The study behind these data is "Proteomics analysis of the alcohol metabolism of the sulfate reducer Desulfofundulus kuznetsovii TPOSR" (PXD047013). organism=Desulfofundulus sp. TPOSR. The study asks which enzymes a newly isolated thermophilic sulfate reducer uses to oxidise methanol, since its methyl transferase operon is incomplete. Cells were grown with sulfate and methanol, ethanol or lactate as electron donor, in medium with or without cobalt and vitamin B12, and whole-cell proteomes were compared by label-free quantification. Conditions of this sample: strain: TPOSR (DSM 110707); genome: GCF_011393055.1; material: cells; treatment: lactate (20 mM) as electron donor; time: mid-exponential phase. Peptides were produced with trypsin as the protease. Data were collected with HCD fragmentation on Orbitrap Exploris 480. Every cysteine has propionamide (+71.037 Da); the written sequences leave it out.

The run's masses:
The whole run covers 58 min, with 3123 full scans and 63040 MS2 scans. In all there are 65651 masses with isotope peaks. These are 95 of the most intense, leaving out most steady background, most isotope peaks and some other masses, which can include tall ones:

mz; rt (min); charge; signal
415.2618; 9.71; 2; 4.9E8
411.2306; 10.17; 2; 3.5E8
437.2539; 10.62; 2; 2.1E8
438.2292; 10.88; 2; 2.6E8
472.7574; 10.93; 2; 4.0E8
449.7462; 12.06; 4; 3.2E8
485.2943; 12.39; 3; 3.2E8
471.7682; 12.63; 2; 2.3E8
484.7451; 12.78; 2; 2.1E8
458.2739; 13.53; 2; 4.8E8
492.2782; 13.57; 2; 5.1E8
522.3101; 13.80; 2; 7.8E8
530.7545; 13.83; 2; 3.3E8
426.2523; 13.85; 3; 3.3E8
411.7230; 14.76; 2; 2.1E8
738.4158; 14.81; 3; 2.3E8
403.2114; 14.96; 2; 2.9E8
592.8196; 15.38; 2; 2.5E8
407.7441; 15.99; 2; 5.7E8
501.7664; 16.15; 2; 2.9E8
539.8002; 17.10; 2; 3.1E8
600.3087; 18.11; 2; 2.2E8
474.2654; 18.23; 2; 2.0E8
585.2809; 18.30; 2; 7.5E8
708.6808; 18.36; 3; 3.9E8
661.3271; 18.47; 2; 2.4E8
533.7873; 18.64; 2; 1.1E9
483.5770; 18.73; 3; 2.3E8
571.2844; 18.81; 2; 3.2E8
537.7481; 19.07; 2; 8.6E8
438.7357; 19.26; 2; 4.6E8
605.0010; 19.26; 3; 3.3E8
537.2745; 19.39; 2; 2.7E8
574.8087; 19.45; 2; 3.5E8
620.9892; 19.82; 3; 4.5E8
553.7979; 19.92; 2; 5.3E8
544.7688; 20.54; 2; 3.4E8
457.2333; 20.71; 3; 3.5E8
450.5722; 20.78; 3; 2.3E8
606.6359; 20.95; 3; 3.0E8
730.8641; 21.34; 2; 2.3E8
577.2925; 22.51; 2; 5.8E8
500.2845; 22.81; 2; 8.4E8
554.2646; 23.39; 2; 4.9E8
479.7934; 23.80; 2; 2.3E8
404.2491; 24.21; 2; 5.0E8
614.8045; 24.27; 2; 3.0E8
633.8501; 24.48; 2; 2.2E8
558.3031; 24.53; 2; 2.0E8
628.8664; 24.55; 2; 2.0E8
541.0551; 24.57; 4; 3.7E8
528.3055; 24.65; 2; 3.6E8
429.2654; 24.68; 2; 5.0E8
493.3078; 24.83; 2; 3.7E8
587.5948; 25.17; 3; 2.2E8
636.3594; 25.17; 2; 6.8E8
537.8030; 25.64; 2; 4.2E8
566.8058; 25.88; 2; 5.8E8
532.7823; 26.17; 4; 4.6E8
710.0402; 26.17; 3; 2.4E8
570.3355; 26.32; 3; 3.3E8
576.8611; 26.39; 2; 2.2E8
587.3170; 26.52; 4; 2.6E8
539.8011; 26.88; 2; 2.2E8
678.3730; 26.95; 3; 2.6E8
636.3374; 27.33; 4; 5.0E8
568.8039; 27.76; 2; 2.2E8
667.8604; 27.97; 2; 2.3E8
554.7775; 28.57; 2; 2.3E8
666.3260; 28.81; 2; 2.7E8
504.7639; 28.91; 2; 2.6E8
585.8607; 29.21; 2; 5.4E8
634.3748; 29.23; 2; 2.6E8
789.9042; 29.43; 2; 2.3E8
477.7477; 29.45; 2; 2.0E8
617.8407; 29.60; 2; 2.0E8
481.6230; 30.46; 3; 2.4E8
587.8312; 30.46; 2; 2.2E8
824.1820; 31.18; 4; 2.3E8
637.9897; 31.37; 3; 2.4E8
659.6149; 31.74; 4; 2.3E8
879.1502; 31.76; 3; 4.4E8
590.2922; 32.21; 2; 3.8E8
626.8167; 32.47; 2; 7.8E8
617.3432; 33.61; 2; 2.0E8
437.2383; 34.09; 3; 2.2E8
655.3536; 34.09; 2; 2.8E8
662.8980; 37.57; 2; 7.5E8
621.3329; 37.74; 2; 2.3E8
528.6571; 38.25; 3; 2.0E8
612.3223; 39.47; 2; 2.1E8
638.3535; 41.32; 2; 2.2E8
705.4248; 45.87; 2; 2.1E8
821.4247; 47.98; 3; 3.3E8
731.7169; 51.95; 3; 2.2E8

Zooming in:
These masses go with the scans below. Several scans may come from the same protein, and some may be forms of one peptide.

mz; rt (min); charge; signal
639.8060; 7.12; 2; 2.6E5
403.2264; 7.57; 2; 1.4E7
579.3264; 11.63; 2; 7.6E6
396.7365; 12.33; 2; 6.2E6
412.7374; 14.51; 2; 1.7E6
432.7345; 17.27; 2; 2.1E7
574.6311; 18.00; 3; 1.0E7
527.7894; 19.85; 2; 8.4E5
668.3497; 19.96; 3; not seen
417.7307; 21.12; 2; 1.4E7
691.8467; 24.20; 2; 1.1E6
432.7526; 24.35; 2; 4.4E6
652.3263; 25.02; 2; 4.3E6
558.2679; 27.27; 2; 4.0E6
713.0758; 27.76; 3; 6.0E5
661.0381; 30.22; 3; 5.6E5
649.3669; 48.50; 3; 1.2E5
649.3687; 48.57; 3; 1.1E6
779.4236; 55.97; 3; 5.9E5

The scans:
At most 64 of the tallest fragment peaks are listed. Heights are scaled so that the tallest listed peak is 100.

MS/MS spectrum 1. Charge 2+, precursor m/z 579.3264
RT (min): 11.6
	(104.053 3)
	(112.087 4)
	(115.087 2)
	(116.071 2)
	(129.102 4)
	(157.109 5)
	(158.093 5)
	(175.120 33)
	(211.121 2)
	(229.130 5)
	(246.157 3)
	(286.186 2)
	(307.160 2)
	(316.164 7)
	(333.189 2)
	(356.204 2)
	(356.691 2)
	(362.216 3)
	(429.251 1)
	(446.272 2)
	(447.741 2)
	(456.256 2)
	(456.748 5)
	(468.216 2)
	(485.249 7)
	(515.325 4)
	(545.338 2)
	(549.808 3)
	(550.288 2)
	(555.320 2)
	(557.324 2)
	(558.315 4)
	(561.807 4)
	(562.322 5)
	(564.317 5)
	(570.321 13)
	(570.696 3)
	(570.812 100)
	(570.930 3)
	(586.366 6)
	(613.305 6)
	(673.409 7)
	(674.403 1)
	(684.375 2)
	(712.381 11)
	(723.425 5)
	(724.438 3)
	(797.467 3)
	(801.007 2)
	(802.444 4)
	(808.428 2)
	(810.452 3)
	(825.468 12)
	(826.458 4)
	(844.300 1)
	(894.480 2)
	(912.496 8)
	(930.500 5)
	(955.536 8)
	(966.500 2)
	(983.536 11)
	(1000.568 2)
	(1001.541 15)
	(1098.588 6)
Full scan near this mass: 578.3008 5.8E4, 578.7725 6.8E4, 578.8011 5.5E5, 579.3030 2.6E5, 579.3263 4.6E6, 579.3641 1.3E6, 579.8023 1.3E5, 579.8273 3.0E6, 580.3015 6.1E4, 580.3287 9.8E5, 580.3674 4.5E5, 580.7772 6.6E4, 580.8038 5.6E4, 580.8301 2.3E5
Assignments: y(1) +R (175.12) | y(2) +A (246.16) | y(3) +S (333.19) | y(4) +L (446.27) | y(5) +V (545.34) | y(6) +Q (673.41) | y(7) +E (802.44) | y(8) +Q (930.50) | y(9) +A (1001.54) | b(3) +RAQ (356.20) | b(4) +E (485.25) | b(5) +Q (613.31) | b(5)++ (307.16) | b(6) +V (712.38) | b(6)++ (356.69) | b(7) +L (825.47) | b(8) +S (912.50) | b(8)++ (456.75) | b(9) +A (983.54) | y(1)-H2O (157.11) | y(1)-NH3 (158.09) | y(2)-NH3 (229.13) | y(3)-NH3 (316.16) | y(4)-NH3 (429.25) | b(2)-NH3 (211.12) | b(4)-NH3 (468.22) | b(7)-NH3 (808.43) | b(8)-H2O (894.48) | b(8)-H2O++ (447.74) | b(9)-NH3 (966.50) | a(7) (797.47) | a(9) (955.54) | precursor-H2O++ (570.32) | precursor-NH3++ (570.81) | imm. R-NH3 (112.09)
Proposed peptide: RAQEQVLSAR
Confidence in the match: 99%
Alternatives: none
From: ATP synthase gamma chain (atpG, A0A1M6HNZ6, Desulfofundulus thermosubterraneus)

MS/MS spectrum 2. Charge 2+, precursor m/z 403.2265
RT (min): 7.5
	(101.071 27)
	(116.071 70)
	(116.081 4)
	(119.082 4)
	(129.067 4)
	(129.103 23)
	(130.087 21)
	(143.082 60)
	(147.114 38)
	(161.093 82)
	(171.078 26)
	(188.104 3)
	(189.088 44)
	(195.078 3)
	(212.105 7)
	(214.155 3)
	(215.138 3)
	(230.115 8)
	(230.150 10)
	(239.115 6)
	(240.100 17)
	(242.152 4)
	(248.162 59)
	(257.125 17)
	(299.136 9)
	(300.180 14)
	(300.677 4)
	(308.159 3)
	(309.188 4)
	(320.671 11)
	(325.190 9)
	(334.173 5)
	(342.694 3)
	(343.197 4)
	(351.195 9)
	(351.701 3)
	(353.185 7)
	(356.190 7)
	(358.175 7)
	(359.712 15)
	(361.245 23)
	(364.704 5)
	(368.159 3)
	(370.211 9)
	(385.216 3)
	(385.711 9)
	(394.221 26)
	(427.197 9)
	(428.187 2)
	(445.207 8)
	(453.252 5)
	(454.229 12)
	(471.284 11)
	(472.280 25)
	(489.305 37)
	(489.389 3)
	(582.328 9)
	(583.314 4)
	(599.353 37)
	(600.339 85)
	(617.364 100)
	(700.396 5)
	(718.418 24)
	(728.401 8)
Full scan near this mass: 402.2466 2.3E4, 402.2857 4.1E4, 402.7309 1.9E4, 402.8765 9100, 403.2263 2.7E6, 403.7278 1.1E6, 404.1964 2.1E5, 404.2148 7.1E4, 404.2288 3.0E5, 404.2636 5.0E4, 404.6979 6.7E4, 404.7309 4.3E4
Assignments: y(1) +K (147.11) | y(2) +T (248.16) | y(3) +I (361.25) | y(4) +Q (489.31) | y(5) +Q (617.36) | y(5)++ (309.19) | y(6) +T (718.42) | y(6)++ (359.71) | b(2) +ST (189.09) | b(4) +QQ (445.21) | y(1)-H2O (129.10) | y(1)-NH3 (130.09) | y(2)-H2O (230.15) | y(4)-NH3 (472.28) | y(5)-H2O (599.35) | y(5)-NH3 (600.34) | y(5)-H2O++ (300.18) | y(6)-H2O (700.40) | y(6)-NH3++ (351.20) | b(2)-H2O (171.08) | b(3)-H2O (299.14) | b(4)-H2O (427.20) | a(2) (161.09) | precursor-H2O++ (394.22) | int TQ-H2O (212.11) | int QI-CO (214.16) | int TQ (230.12) | int QI (242.15) | int QQ (257.13) | int QIT-H2O (325.19) | int QIT (343.20) | int TQQ (358.18) | int QQI (370.21) | imm. Q (101.07)
Proposed peptide: STQQITK
Confidence in the match: 99%
Alternatives: none
From: ATP synthase gamma chain (atpG, A0A1M6HNZ6, Desulfofundulus thermosubterraneus)

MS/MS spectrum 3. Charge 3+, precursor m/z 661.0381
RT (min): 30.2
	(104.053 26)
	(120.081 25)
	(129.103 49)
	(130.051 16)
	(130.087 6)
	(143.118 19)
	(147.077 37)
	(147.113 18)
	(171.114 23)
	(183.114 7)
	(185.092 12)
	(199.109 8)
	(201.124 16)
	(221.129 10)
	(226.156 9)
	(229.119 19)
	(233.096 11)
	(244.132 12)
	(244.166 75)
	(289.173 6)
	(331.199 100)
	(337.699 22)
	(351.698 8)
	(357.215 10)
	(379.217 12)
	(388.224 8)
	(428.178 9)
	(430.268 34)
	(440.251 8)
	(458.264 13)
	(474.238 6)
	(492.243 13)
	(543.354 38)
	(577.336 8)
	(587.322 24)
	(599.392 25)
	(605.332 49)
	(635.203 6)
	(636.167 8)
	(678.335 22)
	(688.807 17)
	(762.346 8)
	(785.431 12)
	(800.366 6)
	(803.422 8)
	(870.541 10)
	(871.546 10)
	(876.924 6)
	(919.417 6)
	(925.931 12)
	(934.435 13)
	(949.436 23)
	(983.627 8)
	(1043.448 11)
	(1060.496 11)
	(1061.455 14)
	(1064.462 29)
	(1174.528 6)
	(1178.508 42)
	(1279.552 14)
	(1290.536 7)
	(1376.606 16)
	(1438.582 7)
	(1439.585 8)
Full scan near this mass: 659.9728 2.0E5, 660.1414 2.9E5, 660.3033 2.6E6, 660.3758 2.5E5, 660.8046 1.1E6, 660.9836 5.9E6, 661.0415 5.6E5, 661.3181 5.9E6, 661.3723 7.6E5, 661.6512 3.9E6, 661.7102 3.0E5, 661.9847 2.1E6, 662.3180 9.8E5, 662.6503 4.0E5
Assignments: y(1) +K (147.11) | y(6) (599.39) | y(9) +TAV (870.54) | y(10) +L (983.63) | b(2) +AV (171.11) | y(1)-H2O (129.10) | y(1)-NH3 (130.09) | a(2) (143.12) | y(9) isotope (871.55)
Proposed peptide: AVVEENENILTAVPGIGKK
Confidence in the match: 90%
Alternatives: none
From: Holliday junction branch migration complex subunit RuvA (ruvA, A0A1M6H725, Desulfofundulus thermosubterraneus)

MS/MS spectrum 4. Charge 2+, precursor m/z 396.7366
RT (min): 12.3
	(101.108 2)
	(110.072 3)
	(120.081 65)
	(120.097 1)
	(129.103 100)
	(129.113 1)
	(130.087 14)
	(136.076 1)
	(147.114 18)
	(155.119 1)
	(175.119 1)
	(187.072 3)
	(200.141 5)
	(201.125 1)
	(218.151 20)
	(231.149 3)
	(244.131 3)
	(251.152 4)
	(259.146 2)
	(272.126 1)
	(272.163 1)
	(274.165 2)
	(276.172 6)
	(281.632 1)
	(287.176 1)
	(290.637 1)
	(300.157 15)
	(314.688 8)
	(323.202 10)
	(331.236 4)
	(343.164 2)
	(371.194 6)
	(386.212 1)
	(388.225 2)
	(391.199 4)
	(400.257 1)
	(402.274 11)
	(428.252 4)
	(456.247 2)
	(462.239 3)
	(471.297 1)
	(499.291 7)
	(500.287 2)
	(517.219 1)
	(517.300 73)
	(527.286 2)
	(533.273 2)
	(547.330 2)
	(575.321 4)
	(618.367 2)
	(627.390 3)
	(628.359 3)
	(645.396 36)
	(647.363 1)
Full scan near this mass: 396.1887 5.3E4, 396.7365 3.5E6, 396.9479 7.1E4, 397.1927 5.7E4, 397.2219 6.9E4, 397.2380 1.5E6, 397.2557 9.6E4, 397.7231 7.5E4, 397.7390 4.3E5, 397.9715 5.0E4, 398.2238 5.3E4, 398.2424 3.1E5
Assignments: y(1) +K (147.11) | y(2) +A (218.15) | y(3) +L (331.24) | y(4) +A (402.27) | y(5) +D (517.30) | y(6) +K (645.40) | y(6)++ (323.20) | b(2) +FK (276.17) | b(3) +D (391.20) | b(4) +A (462.24) | b(5) +L (575.32) | y(1)-H2O (129.10) | y(1)-NH3 (130.09) | y(2)-H2O (200.14) | y(2)-NH3 (201.13) | y(5)-H2O (499.29) | y(6)-H2O (627.39) | y(6)-NH3++ (314.69) | b(2)-NH3 (259.15) | a(5) (547.33) | precursor-NH3++ (388.23) | int DA (187.07) | int KD (244.13) | int DAL (300.16) | int DALA (371.19) | int KDAL (428.25) | imm. K (101.11) | imm. F (120.08)
Proposed peptide: FKDALAK
Confidence in the match: 99%
Alternatives: none
From: ABC transporter substrate-binding protein (GFC01_05365, A0A6N7IQ56, Desulfofundulus thermobenzoicus)

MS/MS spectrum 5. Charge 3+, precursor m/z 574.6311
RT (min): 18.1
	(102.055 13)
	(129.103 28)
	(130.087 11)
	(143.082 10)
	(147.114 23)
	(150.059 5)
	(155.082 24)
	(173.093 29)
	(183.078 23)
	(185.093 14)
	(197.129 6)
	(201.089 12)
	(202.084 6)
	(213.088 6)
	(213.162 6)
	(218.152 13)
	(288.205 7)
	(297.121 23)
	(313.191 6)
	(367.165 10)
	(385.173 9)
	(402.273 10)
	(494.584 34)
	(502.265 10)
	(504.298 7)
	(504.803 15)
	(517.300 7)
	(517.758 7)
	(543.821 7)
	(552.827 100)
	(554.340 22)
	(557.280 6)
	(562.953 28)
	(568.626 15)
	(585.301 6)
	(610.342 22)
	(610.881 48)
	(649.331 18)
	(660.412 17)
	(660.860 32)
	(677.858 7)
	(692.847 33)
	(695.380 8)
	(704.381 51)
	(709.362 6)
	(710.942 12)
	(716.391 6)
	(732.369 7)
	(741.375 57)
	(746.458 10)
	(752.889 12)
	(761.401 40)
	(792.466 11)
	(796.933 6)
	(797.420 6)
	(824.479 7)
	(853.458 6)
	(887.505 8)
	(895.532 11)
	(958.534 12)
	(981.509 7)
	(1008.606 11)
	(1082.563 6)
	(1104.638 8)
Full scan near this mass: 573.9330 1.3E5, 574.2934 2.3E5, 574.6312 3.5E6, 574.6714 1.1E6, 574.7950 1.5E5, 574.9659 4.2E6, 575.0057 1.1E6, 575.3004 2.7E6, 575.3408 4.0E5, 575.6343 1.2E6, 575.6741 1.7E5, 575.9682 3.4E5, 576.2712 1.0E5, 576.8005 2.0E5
Compared with scan 4, this peptide measures about 929.41 Da heavier. Recurring here: scan 4's y(1), y(2), y(4) and y(5).
Assignments: y(1) +K (147.11) | y(2) +A (218.15) | y(4) +AL (402.27) | y(5) +D (517.30) | y(7) +FK (792.47) | y(9)++ +SK (504.30) | y(10) +P (1104.64) | y(10)++ (552.83) | y(11)++ +D (610.34) | y(12)++ +T (660.86) | y(13)++ +S (704.38) | y(14)++ +N (761.40) | b(2) +EA (201.09) | y(1)-H2O (129.10) | y(1)-NH3 (130.09) | y(10)-H2O++ (543.82) | y(13)-H2O++ (695.38) | y(14)-NH3++ (752.89) | b(2)-H2O (183.08) | b(3)-H2O (297.12) | a(1) (102.06) | a(2) (173.09) | precursor-H2O+++ (568.63) | int PS (185.09) | int NS (202.08) | int DP (213.09) | int PSK (313.19)
Proposed peptide: EANSTDPSKFKDALAK
Confidence in the match: 99%
Alternatives: none
From: ABC transporter substrate-binding protein (GFC01_05365, A0A6N7IQ56, Desulfofundulus thermobenzoicus)

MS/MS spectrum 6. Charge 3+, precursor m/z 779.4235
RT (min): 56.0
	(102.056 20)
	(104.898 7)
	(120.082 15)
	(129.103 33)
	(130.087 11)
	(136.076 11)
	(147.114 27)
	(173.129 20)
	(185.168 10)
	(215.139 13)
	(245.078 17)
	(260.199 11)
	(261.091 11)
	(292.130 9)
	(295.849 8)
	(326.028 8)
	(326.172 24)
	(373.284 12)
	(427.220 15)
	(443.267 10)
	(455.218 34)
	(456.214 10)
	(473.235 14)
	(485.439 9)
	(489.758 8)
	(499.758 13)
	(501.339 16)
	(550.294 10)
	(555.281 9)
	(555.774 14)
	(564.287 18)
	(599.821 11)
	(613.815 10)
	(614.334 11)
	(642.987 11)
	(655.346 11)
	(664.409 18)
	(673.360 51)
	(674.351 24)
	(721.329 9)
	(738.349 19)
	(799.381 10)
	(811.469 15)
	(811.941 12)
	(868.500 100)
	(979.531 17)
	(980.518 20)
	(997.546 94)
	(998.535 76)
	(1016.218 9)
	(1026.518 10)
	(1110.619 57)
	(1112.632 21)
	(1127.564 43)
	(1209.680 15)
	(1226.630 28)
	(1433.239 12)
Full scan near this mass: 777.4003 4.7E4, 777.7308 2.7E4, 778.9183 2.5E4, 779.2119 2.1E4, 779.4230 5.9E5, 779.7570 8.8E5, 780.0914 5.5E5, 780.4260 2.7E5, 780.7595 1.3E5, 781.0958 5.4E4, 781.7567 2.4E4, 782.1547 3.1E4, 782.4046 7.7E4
Assignments: no ion series assigned
Proposed peptide: no confident match

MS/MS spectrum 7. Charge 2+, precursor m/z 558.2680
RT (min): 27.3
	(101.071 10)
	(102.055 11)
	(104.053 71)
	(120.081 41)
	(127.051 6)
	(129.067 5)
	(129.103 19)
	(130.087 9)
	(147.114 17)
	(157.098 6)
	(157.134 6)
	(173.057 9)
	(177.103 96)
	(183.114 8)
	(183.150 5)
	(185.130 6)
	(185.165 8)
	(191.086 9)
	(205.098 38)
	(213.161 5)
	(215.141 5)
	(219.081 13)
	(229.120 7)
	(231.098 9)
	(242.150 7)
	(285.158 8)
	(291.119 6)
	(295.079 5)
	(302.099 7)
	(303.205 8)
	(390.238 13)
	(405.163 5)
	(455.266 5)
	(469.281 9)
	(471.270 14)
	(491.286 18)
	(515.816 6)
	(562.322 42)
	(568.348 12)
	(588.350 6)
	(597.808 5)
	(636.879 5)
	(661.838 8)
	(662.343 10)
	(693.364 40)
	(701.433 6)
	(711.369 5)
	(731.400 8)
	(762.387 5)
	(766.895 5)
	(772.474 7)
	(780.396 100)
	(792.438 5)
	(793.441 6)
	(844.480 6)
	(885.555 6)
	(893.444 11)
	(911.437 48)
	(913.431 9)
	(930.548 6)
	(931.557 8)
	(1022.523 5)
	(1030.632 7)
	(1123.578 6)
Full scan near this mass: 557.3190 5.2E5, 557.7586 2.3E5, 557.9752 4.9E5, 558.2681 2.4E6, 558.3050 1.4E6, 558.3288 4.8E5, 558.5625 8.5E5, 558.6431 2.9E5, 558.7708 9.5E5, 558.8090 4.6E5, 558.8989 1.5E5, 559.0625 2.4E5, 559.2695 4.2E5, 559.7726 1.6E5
Assignments: y(1) +K (147.11) | y(3) +GV (303.21) | y(4) +S (390.24) | y(5) +T (491.29) | y(6) +A (562.32) | y(7) +M (693.36) | y(8) +S (780.40) | y(9) +M (911.44) | b(2) +GF (205.10) | y(1)-H2O (129.10) | y(1)-NH3 (130.09) | y(8)-H2O (762.39) | b(4)-H2O (405.16) | a(2) (177.10) | int GV (157.10) | int MS-CO (191.09) | int MS (219.08) | imm. M (104.05) | imm. F (120.08)
Proposed peptide: GFMSMATSGVK
Confidence in the match: 99%
Alternatives: none
From: Putrescine aminotransferase (SAMN02745219_02967, A0A1M6KTR8, Desulfofundulus thermosubterraneus)
Apparently also in the isolation window: LAGGVAVIQVGAATETEMKEKK (4+), giving b(2) (185.13) | b(3) (242.15) | b(6) (469.28) | b(7) (568.35) | y(6) (792.44) | y(8) (1022.52) | y(9) (1123.58)

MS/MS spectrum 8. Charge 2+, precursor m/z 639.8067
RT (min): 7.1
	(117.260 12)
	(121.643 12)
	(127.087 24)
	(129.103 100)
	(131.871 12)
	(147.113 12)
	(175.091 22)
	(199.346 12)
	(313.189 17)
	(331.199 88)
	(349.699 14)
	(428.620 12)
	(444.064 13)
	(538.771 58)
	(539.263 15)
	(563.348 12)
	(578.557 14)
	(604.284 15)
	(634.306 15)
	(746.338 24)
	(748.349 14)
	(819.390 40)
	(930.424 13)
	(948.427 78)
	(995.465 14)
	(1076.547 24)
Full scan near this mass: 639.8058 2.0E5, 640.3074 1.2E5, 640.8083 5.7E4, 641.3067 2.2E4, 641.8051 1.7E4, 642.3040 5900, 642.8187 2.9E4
Assignments: y(1) +K (147.11) | y(3) +PS (331.20) | y(6) +STD (634.31) | y(7) +N (748.35) | y(8) +A (819.39) | y(10)++ +KE (538.77) | y(11)++ +M (604.28) | b(9) (948.43) | y(1)-H2O (129.10) | y(3)-H2O (313.19) | y(9)-H2O (930.42) | a(2) (175.09)
Proposed peptide: AMKEANSTDPSK
Confidence in the match: 99%
Alternatives: none
From: ABC transporter substrate-binding protein (GFC01_05365, A0A6N7IQ56, Desulfofundulus thermobenzoicus)

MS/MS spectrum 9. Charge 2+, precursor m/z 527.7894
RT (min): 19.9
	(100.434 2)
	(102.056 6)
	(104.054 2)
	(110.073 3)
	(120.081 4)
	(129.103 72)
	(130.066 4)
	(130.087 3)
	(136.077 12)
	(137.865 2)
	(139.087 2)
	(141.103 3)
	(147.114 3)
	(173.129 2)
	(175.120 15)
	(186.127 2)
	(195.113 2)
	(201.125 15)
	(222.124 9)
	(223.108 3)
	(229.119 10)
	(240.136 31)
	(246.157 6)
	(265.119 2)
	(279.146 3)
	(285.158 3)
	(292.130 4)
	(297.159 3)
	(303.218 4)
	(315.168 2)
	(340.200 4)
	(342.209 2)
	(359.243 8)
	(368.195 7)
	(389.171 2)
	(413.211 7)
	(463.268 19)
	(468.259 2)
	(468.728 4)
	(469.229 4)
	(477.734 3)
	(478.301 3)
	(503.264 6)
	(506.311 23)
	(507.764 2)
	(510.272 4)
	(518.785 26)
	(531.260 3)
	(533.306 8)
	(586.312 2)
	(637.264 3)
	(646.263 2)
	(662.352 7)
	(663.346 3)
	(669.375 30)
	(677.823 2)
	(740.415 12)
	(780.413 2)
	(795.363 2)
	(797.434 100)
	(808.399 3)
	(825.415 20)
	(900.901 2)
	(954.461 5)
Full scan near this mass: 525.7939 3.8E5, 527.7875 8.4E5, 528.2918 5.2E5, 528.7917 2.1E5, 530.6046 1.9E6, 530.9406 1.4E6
Assignments: y(1) +R (175.12) | y(2) +A (246.16) | y(3) +L (359.24) | y(4) +F (506.31) | y(5) +Y (669.38) | y(6) +A (740.42) | y(7) +G (797.43) | y(8)++ +K (463.27) | b(3) +EKG (315.17) | y(7)-NH3 (780.41) | b(2)-H2O (240.14) | b(3)-H2O (297.16) | b(4)-H2O (368.20) | b(5)-H2O (531.26) | a(1) (102.06) | precursor-H2O++ (518.79) | int GAY (292.13) | imm. F (120.08) | imm. Y (136.08)
Proposed peptide: EKGAYFLAR
Confidence in the match: 99%
Alternatives: none
From: Putrescine aminotransferase (SAMN02745219_02967, A0A1M6KTR8, Desulfofundulus thermosubterraneus)

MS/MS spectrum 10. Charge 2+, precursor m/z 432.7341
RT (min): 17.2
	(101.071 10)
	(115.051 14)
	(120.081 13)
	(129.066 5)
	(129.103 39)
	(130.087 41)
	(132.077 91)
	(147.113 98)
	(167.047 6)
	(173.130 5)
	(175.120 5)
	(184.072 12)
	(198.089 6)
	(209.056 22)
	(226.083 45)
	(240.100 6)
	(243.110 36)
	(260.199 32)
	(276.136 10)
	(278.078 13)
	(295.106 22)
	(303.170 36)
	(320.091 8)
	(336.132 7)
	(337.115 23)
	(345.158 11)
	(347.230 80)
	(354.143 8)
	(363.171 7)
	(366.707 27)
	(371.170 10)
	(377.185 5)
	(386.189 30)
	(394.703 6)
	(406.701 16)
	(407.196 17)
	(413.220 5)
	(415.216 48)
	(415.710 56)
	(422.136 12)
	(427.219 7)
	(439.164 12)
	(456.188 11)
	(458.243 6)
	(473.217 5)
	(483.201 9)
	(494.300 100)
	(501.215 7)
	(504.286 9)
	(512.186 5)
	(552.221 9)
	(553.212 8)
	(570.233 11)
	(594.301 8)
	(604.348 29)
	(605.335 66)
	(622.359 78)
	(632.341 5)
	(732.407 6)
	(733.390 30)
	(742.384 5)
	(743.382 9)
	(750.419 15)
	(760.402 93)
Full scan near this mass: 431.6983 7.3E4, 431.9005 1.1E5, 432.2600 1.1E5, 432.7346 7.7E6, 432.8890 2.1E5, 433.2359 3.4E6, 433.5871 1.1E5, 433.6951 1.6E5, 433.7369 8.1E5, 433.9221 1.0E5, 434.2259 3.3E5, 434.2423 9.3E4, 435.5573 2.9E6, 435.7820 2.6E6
Assignments: y(1) +K (147.11) | y(2) +I (260.20) | y(3) +S (347.23) | y(4) +F (494.30) | y(5) +Q (622.36) | y(6) +Q (750.42) | b(2) +NQ (243.11) | b(3) +Q (371.17) | y(1)-H2O (129.10) | y(1)-NH3 (130.09) | y(5)-H2O (604.35) | y(5)-NH3 (605.34) | y(5)-NH3++ (303.17) | y(6)-H2O (732.41) | y(6)-NH3 (733.39) | y(6)-H2O++ (366.71) | b(2)-NH3 (226.08) | b(3)-NH3 (354.14) | b(4)-NH3 (501.22) | int QF (276.14) | int QFS-H2O (345.16) | int QFS (363.17) | imm. Q (101.07) | imm. F (120.08)
Proposed peptide: NQQFSIK
Confidence in the match: 99%
Alternatives: none
From: ABC transporter substrate-binding protein (GFC01_05365, A0A6N7IQ56, Desulfofundulus thermobenzoicus)

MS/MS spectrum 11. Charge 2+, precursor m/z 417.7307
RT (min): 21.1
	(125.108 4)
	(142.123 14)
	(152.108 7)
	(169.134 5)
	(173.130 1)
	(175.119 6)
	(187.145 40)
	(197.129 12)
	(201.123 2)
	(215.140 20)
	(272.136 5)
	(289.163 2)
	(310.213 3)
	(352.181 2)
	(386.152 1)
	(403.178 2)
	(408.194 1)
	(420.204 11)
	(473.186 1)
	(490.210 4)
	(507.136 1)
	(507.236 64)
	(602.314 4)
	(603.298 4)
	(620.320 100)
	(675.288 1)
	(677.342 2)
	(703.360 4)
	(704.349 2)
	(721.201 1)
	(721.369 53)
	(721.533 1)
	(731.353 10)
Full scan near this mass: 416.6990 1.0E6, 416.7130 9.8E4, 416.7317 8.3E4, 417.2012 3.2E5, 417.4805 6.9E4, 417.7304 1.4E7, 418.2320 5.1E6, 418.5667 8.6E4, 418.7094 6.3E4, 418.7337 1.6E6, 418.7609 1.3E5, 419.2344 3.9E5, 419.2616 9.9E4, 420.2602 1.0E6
Assignments: y(1) +R (175.12) | y(2) +N (289.16) | y(3) +M (420.20) | y(4) +S (507.24) | y(5) +L (620.32) | y(6) +T (721.37) | b(2) +LT (215.14) | y(2)-NH3 (272.14) | y(3)-NH3 (403.18) | y(4)-NH3 (490.21) | y(5)-H2O (602.31) | y(5)-NH3 (603.30) | y(6)-H2O (703.36) | y(6)-H2O++ (352.18) | b(2)-H2O (197.13) | b(3)-H2O (310.21) | a(2) (187.15) | int LS-CO (173.13) | int LS (201.12)
Proposed peptide: LTLSMNR
Confidence in the match: 99%
Alternatives: none
From: ATP synthase gamma chain (atpG, A0A1M6HNZ6, Desulfofundulus thermosubterraneus)

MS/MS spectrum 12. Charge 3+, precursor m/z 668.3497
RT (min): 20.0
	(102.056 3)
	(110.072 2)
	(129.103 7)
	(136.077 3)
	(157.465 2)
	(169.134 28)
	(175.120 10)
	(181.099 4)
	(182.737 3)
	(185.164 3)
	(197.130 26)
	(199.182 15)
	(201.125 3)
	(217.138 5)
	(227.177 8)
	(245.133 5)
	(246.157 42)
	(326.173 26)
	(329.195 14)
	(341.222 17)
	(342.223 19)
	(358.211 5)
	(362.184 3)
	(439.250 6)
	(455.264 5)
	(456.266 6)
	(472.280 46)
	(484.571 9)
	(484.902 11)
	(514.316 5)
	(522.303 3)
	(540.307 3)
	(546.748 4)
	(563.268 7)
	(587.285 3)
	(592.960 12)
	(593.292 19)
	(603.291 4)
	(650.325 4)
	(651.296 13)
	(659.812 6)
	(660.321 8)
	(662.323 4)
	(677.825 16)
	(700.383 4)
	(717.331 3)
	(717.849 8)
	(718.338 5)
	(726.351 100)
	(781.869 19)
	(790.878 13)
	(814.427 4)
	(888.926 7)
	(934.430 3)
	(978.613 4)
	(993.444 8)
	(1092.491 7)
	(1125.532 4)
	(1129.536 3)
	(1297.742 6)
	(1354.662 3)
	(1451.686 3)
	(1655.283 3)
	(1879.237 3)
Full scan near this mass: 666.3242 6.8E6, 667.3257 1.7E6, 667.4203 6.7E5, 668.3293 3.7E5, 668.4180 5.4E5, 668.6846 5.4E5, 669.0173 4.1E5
Assignments: y(1) +R (175.12) | y(3) +PG (329.20) | y(5) +GK (514.32) | y(7) +GE (700.38) | y(8) +N (814.43) | y(13) (1354.66) | y(13)++ (677.83) | y(14) +P (1451.69) | y(14)++ (726.35) | y(15)++ +E (790.88) | y(17)++ +PV (888.93) | y(17)+++ (592.96) | b(2) +LL (227.18) | y(14)-H2O++ (717.33) | y(14)-NH3++ (717.85) | y(15)-H2O++ (781.87) | a(2) (199.18) | int PVE (326.17) | imm. E (102.06) | y(17)+++ isotope (593.29)
Proposed peptide: LLPVEPPEGQENGEGKPGR
Confidence in the match: 99%
Alternatives: none
From: ATP synthase gamma chain (atpG, A0A1M6HNZ6, Desulfofundulus thermosubterraneus)

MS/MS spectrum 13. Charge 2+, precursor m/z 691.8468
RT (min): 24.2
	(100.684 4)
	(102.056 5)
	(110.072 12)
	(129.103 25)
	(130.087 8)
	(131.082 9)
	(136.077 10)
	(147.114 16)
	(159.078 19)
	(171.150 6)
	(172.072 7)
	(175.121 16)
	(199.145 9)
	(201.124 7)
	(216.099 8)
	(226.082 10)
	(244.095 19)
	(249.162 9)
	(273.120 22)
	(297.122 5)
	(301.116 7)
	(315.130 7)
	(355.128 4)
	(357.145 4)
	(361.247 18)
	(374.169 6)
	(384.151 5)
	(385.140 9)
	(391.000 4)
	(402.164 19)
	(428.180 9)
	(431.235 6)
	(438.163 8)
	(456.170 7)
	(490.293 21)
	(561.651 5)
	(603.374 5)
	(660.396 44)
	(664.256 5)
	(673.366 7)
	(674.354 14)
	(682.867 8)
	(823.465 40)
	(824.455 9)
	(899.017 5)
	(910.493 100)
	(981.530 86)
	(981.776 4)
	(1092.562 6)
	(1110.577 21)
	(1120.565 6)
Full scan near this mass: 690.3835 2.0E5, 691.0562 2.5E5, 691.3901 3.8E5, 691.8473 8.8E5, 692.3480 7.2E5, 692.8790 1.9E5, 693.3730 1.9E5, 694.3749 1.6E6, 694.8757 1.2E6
Assignments: y(1) +K (147.11) | y(3) +TL (361.25) | y(4) +E (490.29) | y(5) +I (603.37) | y(6) +G (660.40) | y(7) +Y (823.47) | y(8) +S (910.49) | y(9) +A (981.53) | y(10) +E (1110.58) | b(2) +TG (159.08) | b(3) +N (273.12) | b(4) +E (402.16) | y(1)-H2O (129.10) | y(1)-NH3 (130.09) | y(10)-H2O (1092.56) | b(4)-H2O (384.15) | b(4)-NH3 (385.14) | a(2) (131.08) | a(4) (374.17) | int GN (172.07) | int NE-CO (216.10) | int NE-H2O (226.08) | int NE (244.10) | int NEA-H2O (297.12) | int GNE (301.12) | int NEA (315.13) | imm. E (102.06) | imm. Y (136.08)
Proposed peptide: TGNEASYGIETLK
Confidence in the match: 99%
Alternatives: none
From: ABC transporter substrate-binding protein (GFC01_05365, A0A6N7IQ56, Desulfofundulus thermobenzoicus)

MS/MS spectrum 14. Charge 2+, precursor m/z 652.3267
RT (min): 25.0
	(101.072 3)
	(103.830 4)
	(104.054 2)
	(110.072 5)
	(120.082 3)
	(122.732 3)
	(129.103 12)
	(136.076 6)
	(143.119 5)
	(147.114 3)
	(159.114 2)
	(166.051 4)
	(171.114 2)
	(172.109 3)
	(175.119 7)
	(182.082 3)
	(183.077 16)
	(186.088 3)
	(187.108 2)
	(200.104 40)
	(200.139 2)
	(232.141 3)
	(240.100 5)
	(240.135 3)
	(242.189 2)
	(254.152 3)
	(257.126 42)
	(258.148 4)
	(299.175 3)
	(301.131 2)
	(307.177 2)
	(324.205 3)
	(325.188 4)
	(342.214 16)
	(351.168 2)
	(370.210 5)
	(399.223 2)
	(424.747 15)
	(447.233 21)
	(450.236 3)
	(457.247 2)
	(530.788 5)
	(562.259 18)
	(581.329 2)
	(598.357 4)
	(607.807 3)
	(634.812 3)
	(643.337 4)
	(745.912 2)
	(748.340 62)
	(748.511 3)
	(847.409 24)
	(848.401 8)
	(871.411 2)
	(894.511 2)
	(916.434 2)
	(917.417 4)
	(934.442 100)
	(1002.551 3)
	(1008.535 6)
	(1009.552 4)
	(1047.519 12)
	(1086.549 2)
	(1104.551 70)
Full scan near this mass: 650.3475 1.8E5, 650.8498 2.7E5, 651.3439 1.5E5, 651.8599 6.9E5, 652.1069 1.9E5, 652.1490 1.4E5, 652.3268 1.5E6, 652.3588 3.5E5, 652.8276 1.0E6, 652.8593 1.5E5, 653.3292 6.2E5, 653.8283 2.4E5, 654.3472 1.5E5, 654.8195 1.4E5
Assignments: y(1) +R (175.12) | y(2) +G (232.14) | y(4) +SQ (447.23) | y(5) +D (562.26) | y(6) +W (748.34) | y(7) +V (847.41) | y(8) +S (934.44) | y(9) +I (1047.52) | y(10) +G (1104.55) | b(2) +AQ (200.10) | b(3) +G (257.13) | b(4) +I (370.21) | b(5) +S (457.25) | y(8)-H2O (916.43) | y(8)-NH3 (917.42) | y(11)-H2O++ (607.81) | b(2)-NH3 (183.08) | b(3)-NH3 (240.10) | a(2) (172.11) | a(4) (342.21) | int GI-CO (143.12) | int SV-CO (159.11) | int GI (171.11) | int QG (186.09) | int SV (187.11) | int GIS-H2O (240.14) | int GIS (258.15) | int QGI (299.18) | imm. Q (101.07)
Proposed peptide: AQGISVWDSQGR
Confidence in the match: 99%
Alternatives: none
From: Putrescine aminotransferase (SAMN02745219_02967, A0A1M6KTR8, Desulfofundulus thermosubterraneus)

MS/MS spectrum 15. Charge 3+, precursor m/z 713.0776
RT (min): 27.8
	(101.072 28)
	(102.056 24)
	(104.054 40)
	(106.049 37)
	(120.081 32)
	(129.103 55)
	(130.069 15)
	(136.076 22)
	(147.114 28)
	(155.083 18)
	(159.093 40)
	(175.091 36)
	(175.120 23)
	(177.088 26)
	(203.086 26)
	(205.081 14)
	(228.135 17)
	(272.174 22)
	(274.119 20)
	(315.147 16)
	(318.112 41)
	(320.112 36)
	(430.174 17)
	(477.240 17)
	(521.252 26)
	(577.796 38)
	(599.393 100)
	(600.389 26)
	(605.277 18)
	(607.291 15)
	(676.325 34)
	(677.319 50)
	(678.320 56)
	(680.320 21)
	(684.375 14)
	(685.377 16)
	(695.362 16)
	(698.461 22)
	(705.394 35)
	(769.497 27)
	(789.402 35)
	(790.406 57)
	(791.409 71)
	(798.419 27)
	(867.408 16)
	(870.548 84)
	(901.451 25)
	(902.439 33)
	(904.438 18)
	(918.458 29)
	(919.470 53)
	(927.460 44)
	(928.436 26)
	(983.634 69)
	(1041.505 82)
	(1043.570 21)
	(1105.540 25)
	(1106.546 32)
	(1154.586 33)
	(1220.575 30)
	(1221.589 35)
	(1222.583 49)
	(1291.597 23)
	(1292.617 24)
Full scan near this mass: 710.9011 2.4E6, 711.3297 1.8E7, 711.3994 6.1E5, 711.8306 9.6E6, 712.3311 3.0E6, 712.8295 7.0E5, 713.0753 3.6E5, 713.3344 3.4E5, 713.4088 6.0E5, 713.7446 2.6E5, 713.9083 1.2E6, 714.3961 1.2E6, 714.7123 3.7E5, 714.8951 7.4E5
Compared with scan 3, this peptide measures about 156.12 Da heavier. The peaks in common include that scan's y(1), y(6), y(9) and y(10).
Assignments: y(1) +K (147.11) | y(6) (599.39) | y(7) +V (698.46) | y(8) +A (769.50) | y(9) +T (870.55) | y(10) +L (983.63) | b(6) (684.38) | b(7) +N (798.42) | b(8) +E (927.46) | b(9) +N (1041.51) | b(9)++ (521.25) | b(10) +I (1154.59) | b(10)++ (577.80) | y(1)-H2O (129.10) | int GIG (228.14) | imm. E (102.06)
Proposed peptide: RAVVEENENILTAVPGIGKK
Confidence in the match: 99%
Alternatives: none
From: Holliday junction branch migration complex subunit RuvA (ruvA, A0A1M6H725, Desulfofundulus thermosubterraneus)

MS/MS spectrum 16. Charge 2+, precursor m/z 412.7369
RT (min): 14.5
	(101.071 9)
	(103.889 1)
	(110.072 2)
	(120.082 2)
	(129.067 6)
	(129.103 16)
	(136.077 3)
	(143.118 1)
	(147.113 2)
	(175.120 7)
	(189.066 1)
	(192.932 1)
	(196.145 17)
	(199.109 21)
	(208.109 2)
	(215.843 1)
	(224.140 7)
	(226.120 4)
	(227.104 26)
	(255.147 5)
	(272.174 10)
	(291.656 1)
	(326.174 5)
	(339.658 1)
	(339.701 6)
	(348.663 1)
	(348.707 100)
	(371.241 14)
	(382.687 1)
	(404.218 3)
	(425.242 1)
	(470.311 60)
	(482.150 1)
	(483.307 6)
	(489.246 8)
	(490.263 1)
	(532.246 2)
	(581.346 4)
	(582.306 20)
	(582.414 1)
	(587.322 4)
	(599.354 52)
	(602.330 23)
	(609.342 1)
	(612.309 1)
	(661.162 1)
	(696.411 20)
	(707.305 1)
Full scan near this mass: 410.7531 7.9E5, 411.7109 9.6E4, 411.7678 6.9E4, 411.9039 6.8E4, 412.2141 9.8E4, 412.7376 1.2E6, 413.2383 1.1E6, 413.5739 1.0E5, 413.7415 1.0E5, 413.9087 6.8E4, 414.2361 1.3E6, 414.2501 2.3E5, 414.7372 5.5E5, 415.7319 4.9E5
Assignments: y(1) +R (175.12) | y(2) +P (272.17) | y(3) +V (371.24) | y(4) +V (470.31) | y(5) +E (599.35) | y(6) +P (696.41) | y(6)++ (348.71) | b(2) +GA (129.07) | b(3) +P (226.12) | y(2)-NH3 (255.15) | y(5)-H2O (581.35) | y(6)-H2O++ (339.70) | b(3)-H2O (208.11) | a(2) (101.07) | int PE-CO (199.11) | int PE (227.10) | int PEV (326.17) | int PEVV (425.24)
Proposed peptide: GAPEVVPR
Confidence in the match: 99%
Alternatives: none
From: ADP-ribosyl-[dinitrogen reductase] hydrolase (SAMN02745219_01424, A0A1M6FAJ8, Desulfofundulus thermosubterraneus)

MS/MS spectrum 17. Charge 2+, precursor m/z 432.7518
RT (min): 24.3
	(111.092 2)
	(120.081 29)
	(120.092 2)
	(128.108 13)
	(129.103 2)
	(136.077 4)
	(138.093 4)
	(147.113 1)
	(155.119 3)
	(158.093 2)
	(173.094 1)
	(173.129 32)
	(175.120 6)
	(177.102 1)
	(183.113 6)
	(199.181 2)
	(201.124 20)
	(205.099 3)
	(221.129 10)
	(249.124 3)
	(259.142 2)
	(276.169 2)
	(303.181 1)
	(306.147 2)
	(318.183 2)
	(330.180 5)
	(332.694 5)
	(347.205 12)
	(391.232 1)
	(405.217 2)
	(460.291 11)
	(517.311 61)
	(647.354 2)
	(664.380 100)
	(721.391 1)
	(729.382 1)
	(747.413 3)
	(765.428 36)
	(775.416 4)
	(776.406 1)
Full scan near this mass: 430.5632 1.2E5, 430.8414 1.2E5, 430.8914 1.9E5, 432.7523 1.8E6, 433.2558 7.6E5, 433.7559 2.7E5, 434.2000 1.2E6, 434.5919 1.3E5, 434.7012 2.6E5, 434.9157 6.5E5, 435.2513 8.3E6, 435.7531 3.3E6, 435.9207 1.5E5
Assignments: y(1) +R (175.12) | y(2) +T (276.17) | y(3) +A (347.21) | y(4) +L (460.29) | y(5) +G (517.31) | y(6) +F (664.38) | y(6)++ (332.69) | y(7) +T (765.43) | b(2) +VT (201.12) | b(4) +FG (405.22) | y(1)-NH3 (158.09) | y(2)-NH3 (259.14) | y(6)-NH3 (647.35) | y(7)-H2O (747.41) | b(2)-H2O (183.11) | b(3)-H2O (330.18) | a(2) (173.13) | int AT (173.09) | int FG-CO (177.10) | int FG (205.10) | int TF-CO (221.13) | int TF (249.12) | int TFG (306.15) | int FGL (318.18) | imm. F (120.08)
Proposed peptide: VTFGLATR
Confidence in the match: 99%
Alternatives: none
From: Putrescine aminotransferase (SAMN02745219_02967, A0A1M6KTR8, Desulfofundulus thermosubterraneus)

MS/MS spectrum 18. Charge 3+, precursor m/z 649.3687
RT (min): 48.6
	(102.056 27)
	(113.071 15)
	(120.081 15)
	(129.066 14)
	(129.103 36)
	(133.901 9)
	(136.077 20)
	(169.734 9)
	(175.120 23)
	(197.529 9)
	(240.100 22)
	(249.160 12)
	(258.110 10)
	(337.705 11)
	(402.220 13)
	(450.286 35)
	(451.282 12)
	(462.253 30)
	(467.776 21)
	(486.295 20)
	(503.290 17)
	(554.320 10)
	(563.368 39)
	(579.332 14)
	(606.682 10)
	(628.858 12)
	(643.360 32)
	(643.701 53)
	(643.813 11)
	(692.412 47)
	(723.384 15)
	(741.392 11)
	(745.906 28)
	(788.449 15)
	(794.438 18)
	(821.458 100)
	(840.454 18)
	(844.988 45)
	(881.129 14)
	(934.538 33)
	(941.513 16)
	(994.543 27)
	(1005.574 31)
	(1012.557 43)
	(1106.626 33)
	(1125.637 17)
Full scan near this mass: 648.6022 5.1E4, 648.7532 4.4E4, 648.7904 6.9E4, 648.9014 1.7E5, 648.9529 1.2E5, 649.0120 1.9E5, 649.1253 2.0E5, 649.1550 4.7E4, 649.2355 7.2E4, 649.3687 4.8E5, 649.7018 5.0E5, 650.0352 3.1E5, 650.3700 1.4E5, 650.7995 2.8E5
Assignments: y(1) +R (175.12) | y(3) +FK (450.29) | y(4) +I (563.37) | y(5) +E (692.41) | y(6) +E (821.46) | y(7) +L (934.54) | y(7)++ (467.78) | y(8) +A (1005.57) | y(8)++ (503.29) | y(9) +T (1106.63) | y(13)++ (788.45) | y(14)++ +I (844.99) | b(2) +EQ (258.11) | b(6) (741.39) | b(7) +V (840.45) | b(8) +T (941.51) | b(9) +A (1012.56) | b(10) +L (1125.64) | y(5)-H2O++ (337.71) | y(6)-H2O++ (402.22) | b(2)-H2O (240.10) | b(6)-H2O (723.38) | b(8)-H2O++ (462.25) | b(9)-H2O (994.54) | b(10)-H2O++ (554.32) | a(1) (102.06) | precursor-H2O+++ (643.36) | imm. F (120.08) | precursor-H2O+++ isotope (643.70)
Proposed peptide: EQIDRVVTALEEIFKR
Confidence in the match: 90%
Alternatives: none
From: Putrescine aminotransferase (SAMN02745219_02967, A0A1M6KTR8, Desulfofundulus thermosubterraneus)

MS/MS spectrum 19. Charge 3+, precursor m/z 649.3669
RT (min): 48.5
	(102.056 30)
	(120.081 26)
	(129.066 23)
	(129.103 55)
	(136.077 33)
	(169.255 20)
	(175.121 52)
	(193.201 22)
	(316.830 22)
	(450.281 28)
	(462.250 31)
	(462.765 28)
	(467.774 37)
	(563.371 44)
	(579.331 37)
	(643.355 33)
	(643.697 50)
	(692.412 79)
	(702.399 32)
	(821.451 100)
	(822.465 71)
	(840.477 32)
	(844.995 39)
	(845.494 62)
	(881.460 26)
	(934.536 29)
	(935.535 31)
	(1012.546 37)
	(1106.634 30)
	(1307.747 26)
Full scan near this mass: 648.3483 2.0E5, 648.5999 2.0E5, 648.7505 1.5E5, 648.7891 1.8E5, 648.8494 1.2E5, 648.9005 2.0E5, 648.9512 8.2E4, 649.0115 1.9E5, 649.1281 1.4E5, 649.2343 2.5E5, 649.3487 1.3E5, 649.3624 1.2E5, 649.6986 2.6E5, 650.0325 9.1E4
The same precursor as scan 18 and at about the same time. The peaks in common include scan 18's y(3), y(4), y(5), y(6), y(7), y(7)++, y(9) and y(14)++.
Assignments: y(1) +R (175.12) | y(3) +FK (450.28) | y(4) +I (563.37) | y(5) +E (692.41) | y(6) +E (821.45) | y(7) +L (934.54) | y(7)++ (467.77) | y(9) +TA (1106.63) | y(14)++ (845.00) | b(9) (1012.55) | b(8)-H2O++ (462.25) | a(1) (102.06) | precursor-H2O+++ (643.36) | precursor-NH3+++ (643.70) | imm. F (120.08) | y(14)++ isotope (845.49) | y(7) isotope (935.54)
Proposed peptide: EQIDRVVTALEEIFKR
Confidence in the match: 99%
Alternatives: none
From: Putrescine aminotransferase (SAMN02745219_02967, A0A1M6KTR8, Desulfofundulus thermosubterraneus)

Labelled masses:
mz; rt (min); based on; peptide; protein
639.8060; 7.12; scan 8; AMKEANSTDPSK; ABC transporter substrate-binding protein (A0A6N7IQ56)
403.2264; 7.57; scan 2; STQQITK; atpG
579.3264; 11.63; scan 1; RAQEQVLSAR; atpG
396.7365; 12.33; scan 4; FKDALAK; ABC transporter substrate-binding protein (A0A6N7IQ56)
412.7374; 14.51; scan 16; GAPEVVPR; ADP-ribosyl-[dinitrogen reductase] hydrolase (A0A1M6FAJ8)
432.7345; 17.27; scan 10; NQQFSIK; ABC transporter substrate-binding protein (A0A6N7IQ56)
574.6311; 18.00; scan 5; EANSTDPSKFKDALAK; ABC transporter substrate-binding protein (A0A6N7IQ56)
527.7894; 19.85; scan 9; EKGAYFLAR; Putrescine aminotransferase (A0A1M6KTR8)
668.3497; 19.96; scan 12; LLPVEPPEGQENGEGKPGR; atpG
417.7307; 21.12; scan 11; LTLSMNR; atpG
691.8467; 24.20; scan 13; TGNEASYGIETLK; ABC transporter substrate-binding protein (A0A6N7IQ56)
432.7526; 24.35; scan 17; VTFGLATR; Putrescine aminotransferase (A0A1M6KTR8)
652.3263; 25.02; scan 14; AQGISVWDSQGR; Putrescine aminotransferase (A0A1M6KTR8)
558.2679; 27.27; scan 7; GFMSMATSGVK; Putrescine aminotransferase (A0A1M6KTR8)
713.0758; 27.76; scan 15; RAVVEENENILTAVPGIGKK; ruvA
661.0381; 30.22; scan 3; AVVEENENILTAVPGIGKK; ruvA
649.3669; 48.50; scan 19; EQIDRVVTALEEIFKR; Putrescine aminotransferase (A0A1M6KTR8)
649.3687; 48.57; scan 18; EQIDRVVTALEEIFKR; Putrescine aminotransferase (A0A1M6KTR8)
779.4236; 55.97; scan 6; no label; -

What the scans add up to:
- Scans 1, 2, 11 and 12: 4 peptides of ATP synthase gamma chain (atpG, A0A1M6HNZ6, Desulfofundulus thermosubterraneus). These scans cover residues 16-22, 34-43, 185-203 and 261-267 of its 288 residues.
- Scans 3 and 15: 2 peptides of Holliday junction branch migration complex subunit RuvA (ruvA, A0A1M6H725, Desulfofundulus thermosubterraneus). These scans cover residues 100-119 of its 204 residues.
- Scans 4, 5, 8, 10 and 13: 5 peptides of ABC transporter substrate-binding protein (GFC01_05365, A0A6N7IQ56, Desulfofundulus thermobenzoicus). These scans cover residues 55-67, 338-356 and 387-393 of its 403 residues.
- Scans 7, 9, 14, 17, 18 and 19: 5 peptides of Putrescine aminotransferase (SAMN02745219_02967, A0A1M6KTR8, Desulfofundulus thermosubterraneus). These scans cover residues 57-68, 341-349, 384-391, 434-449 and 452-462 of its 472 residues.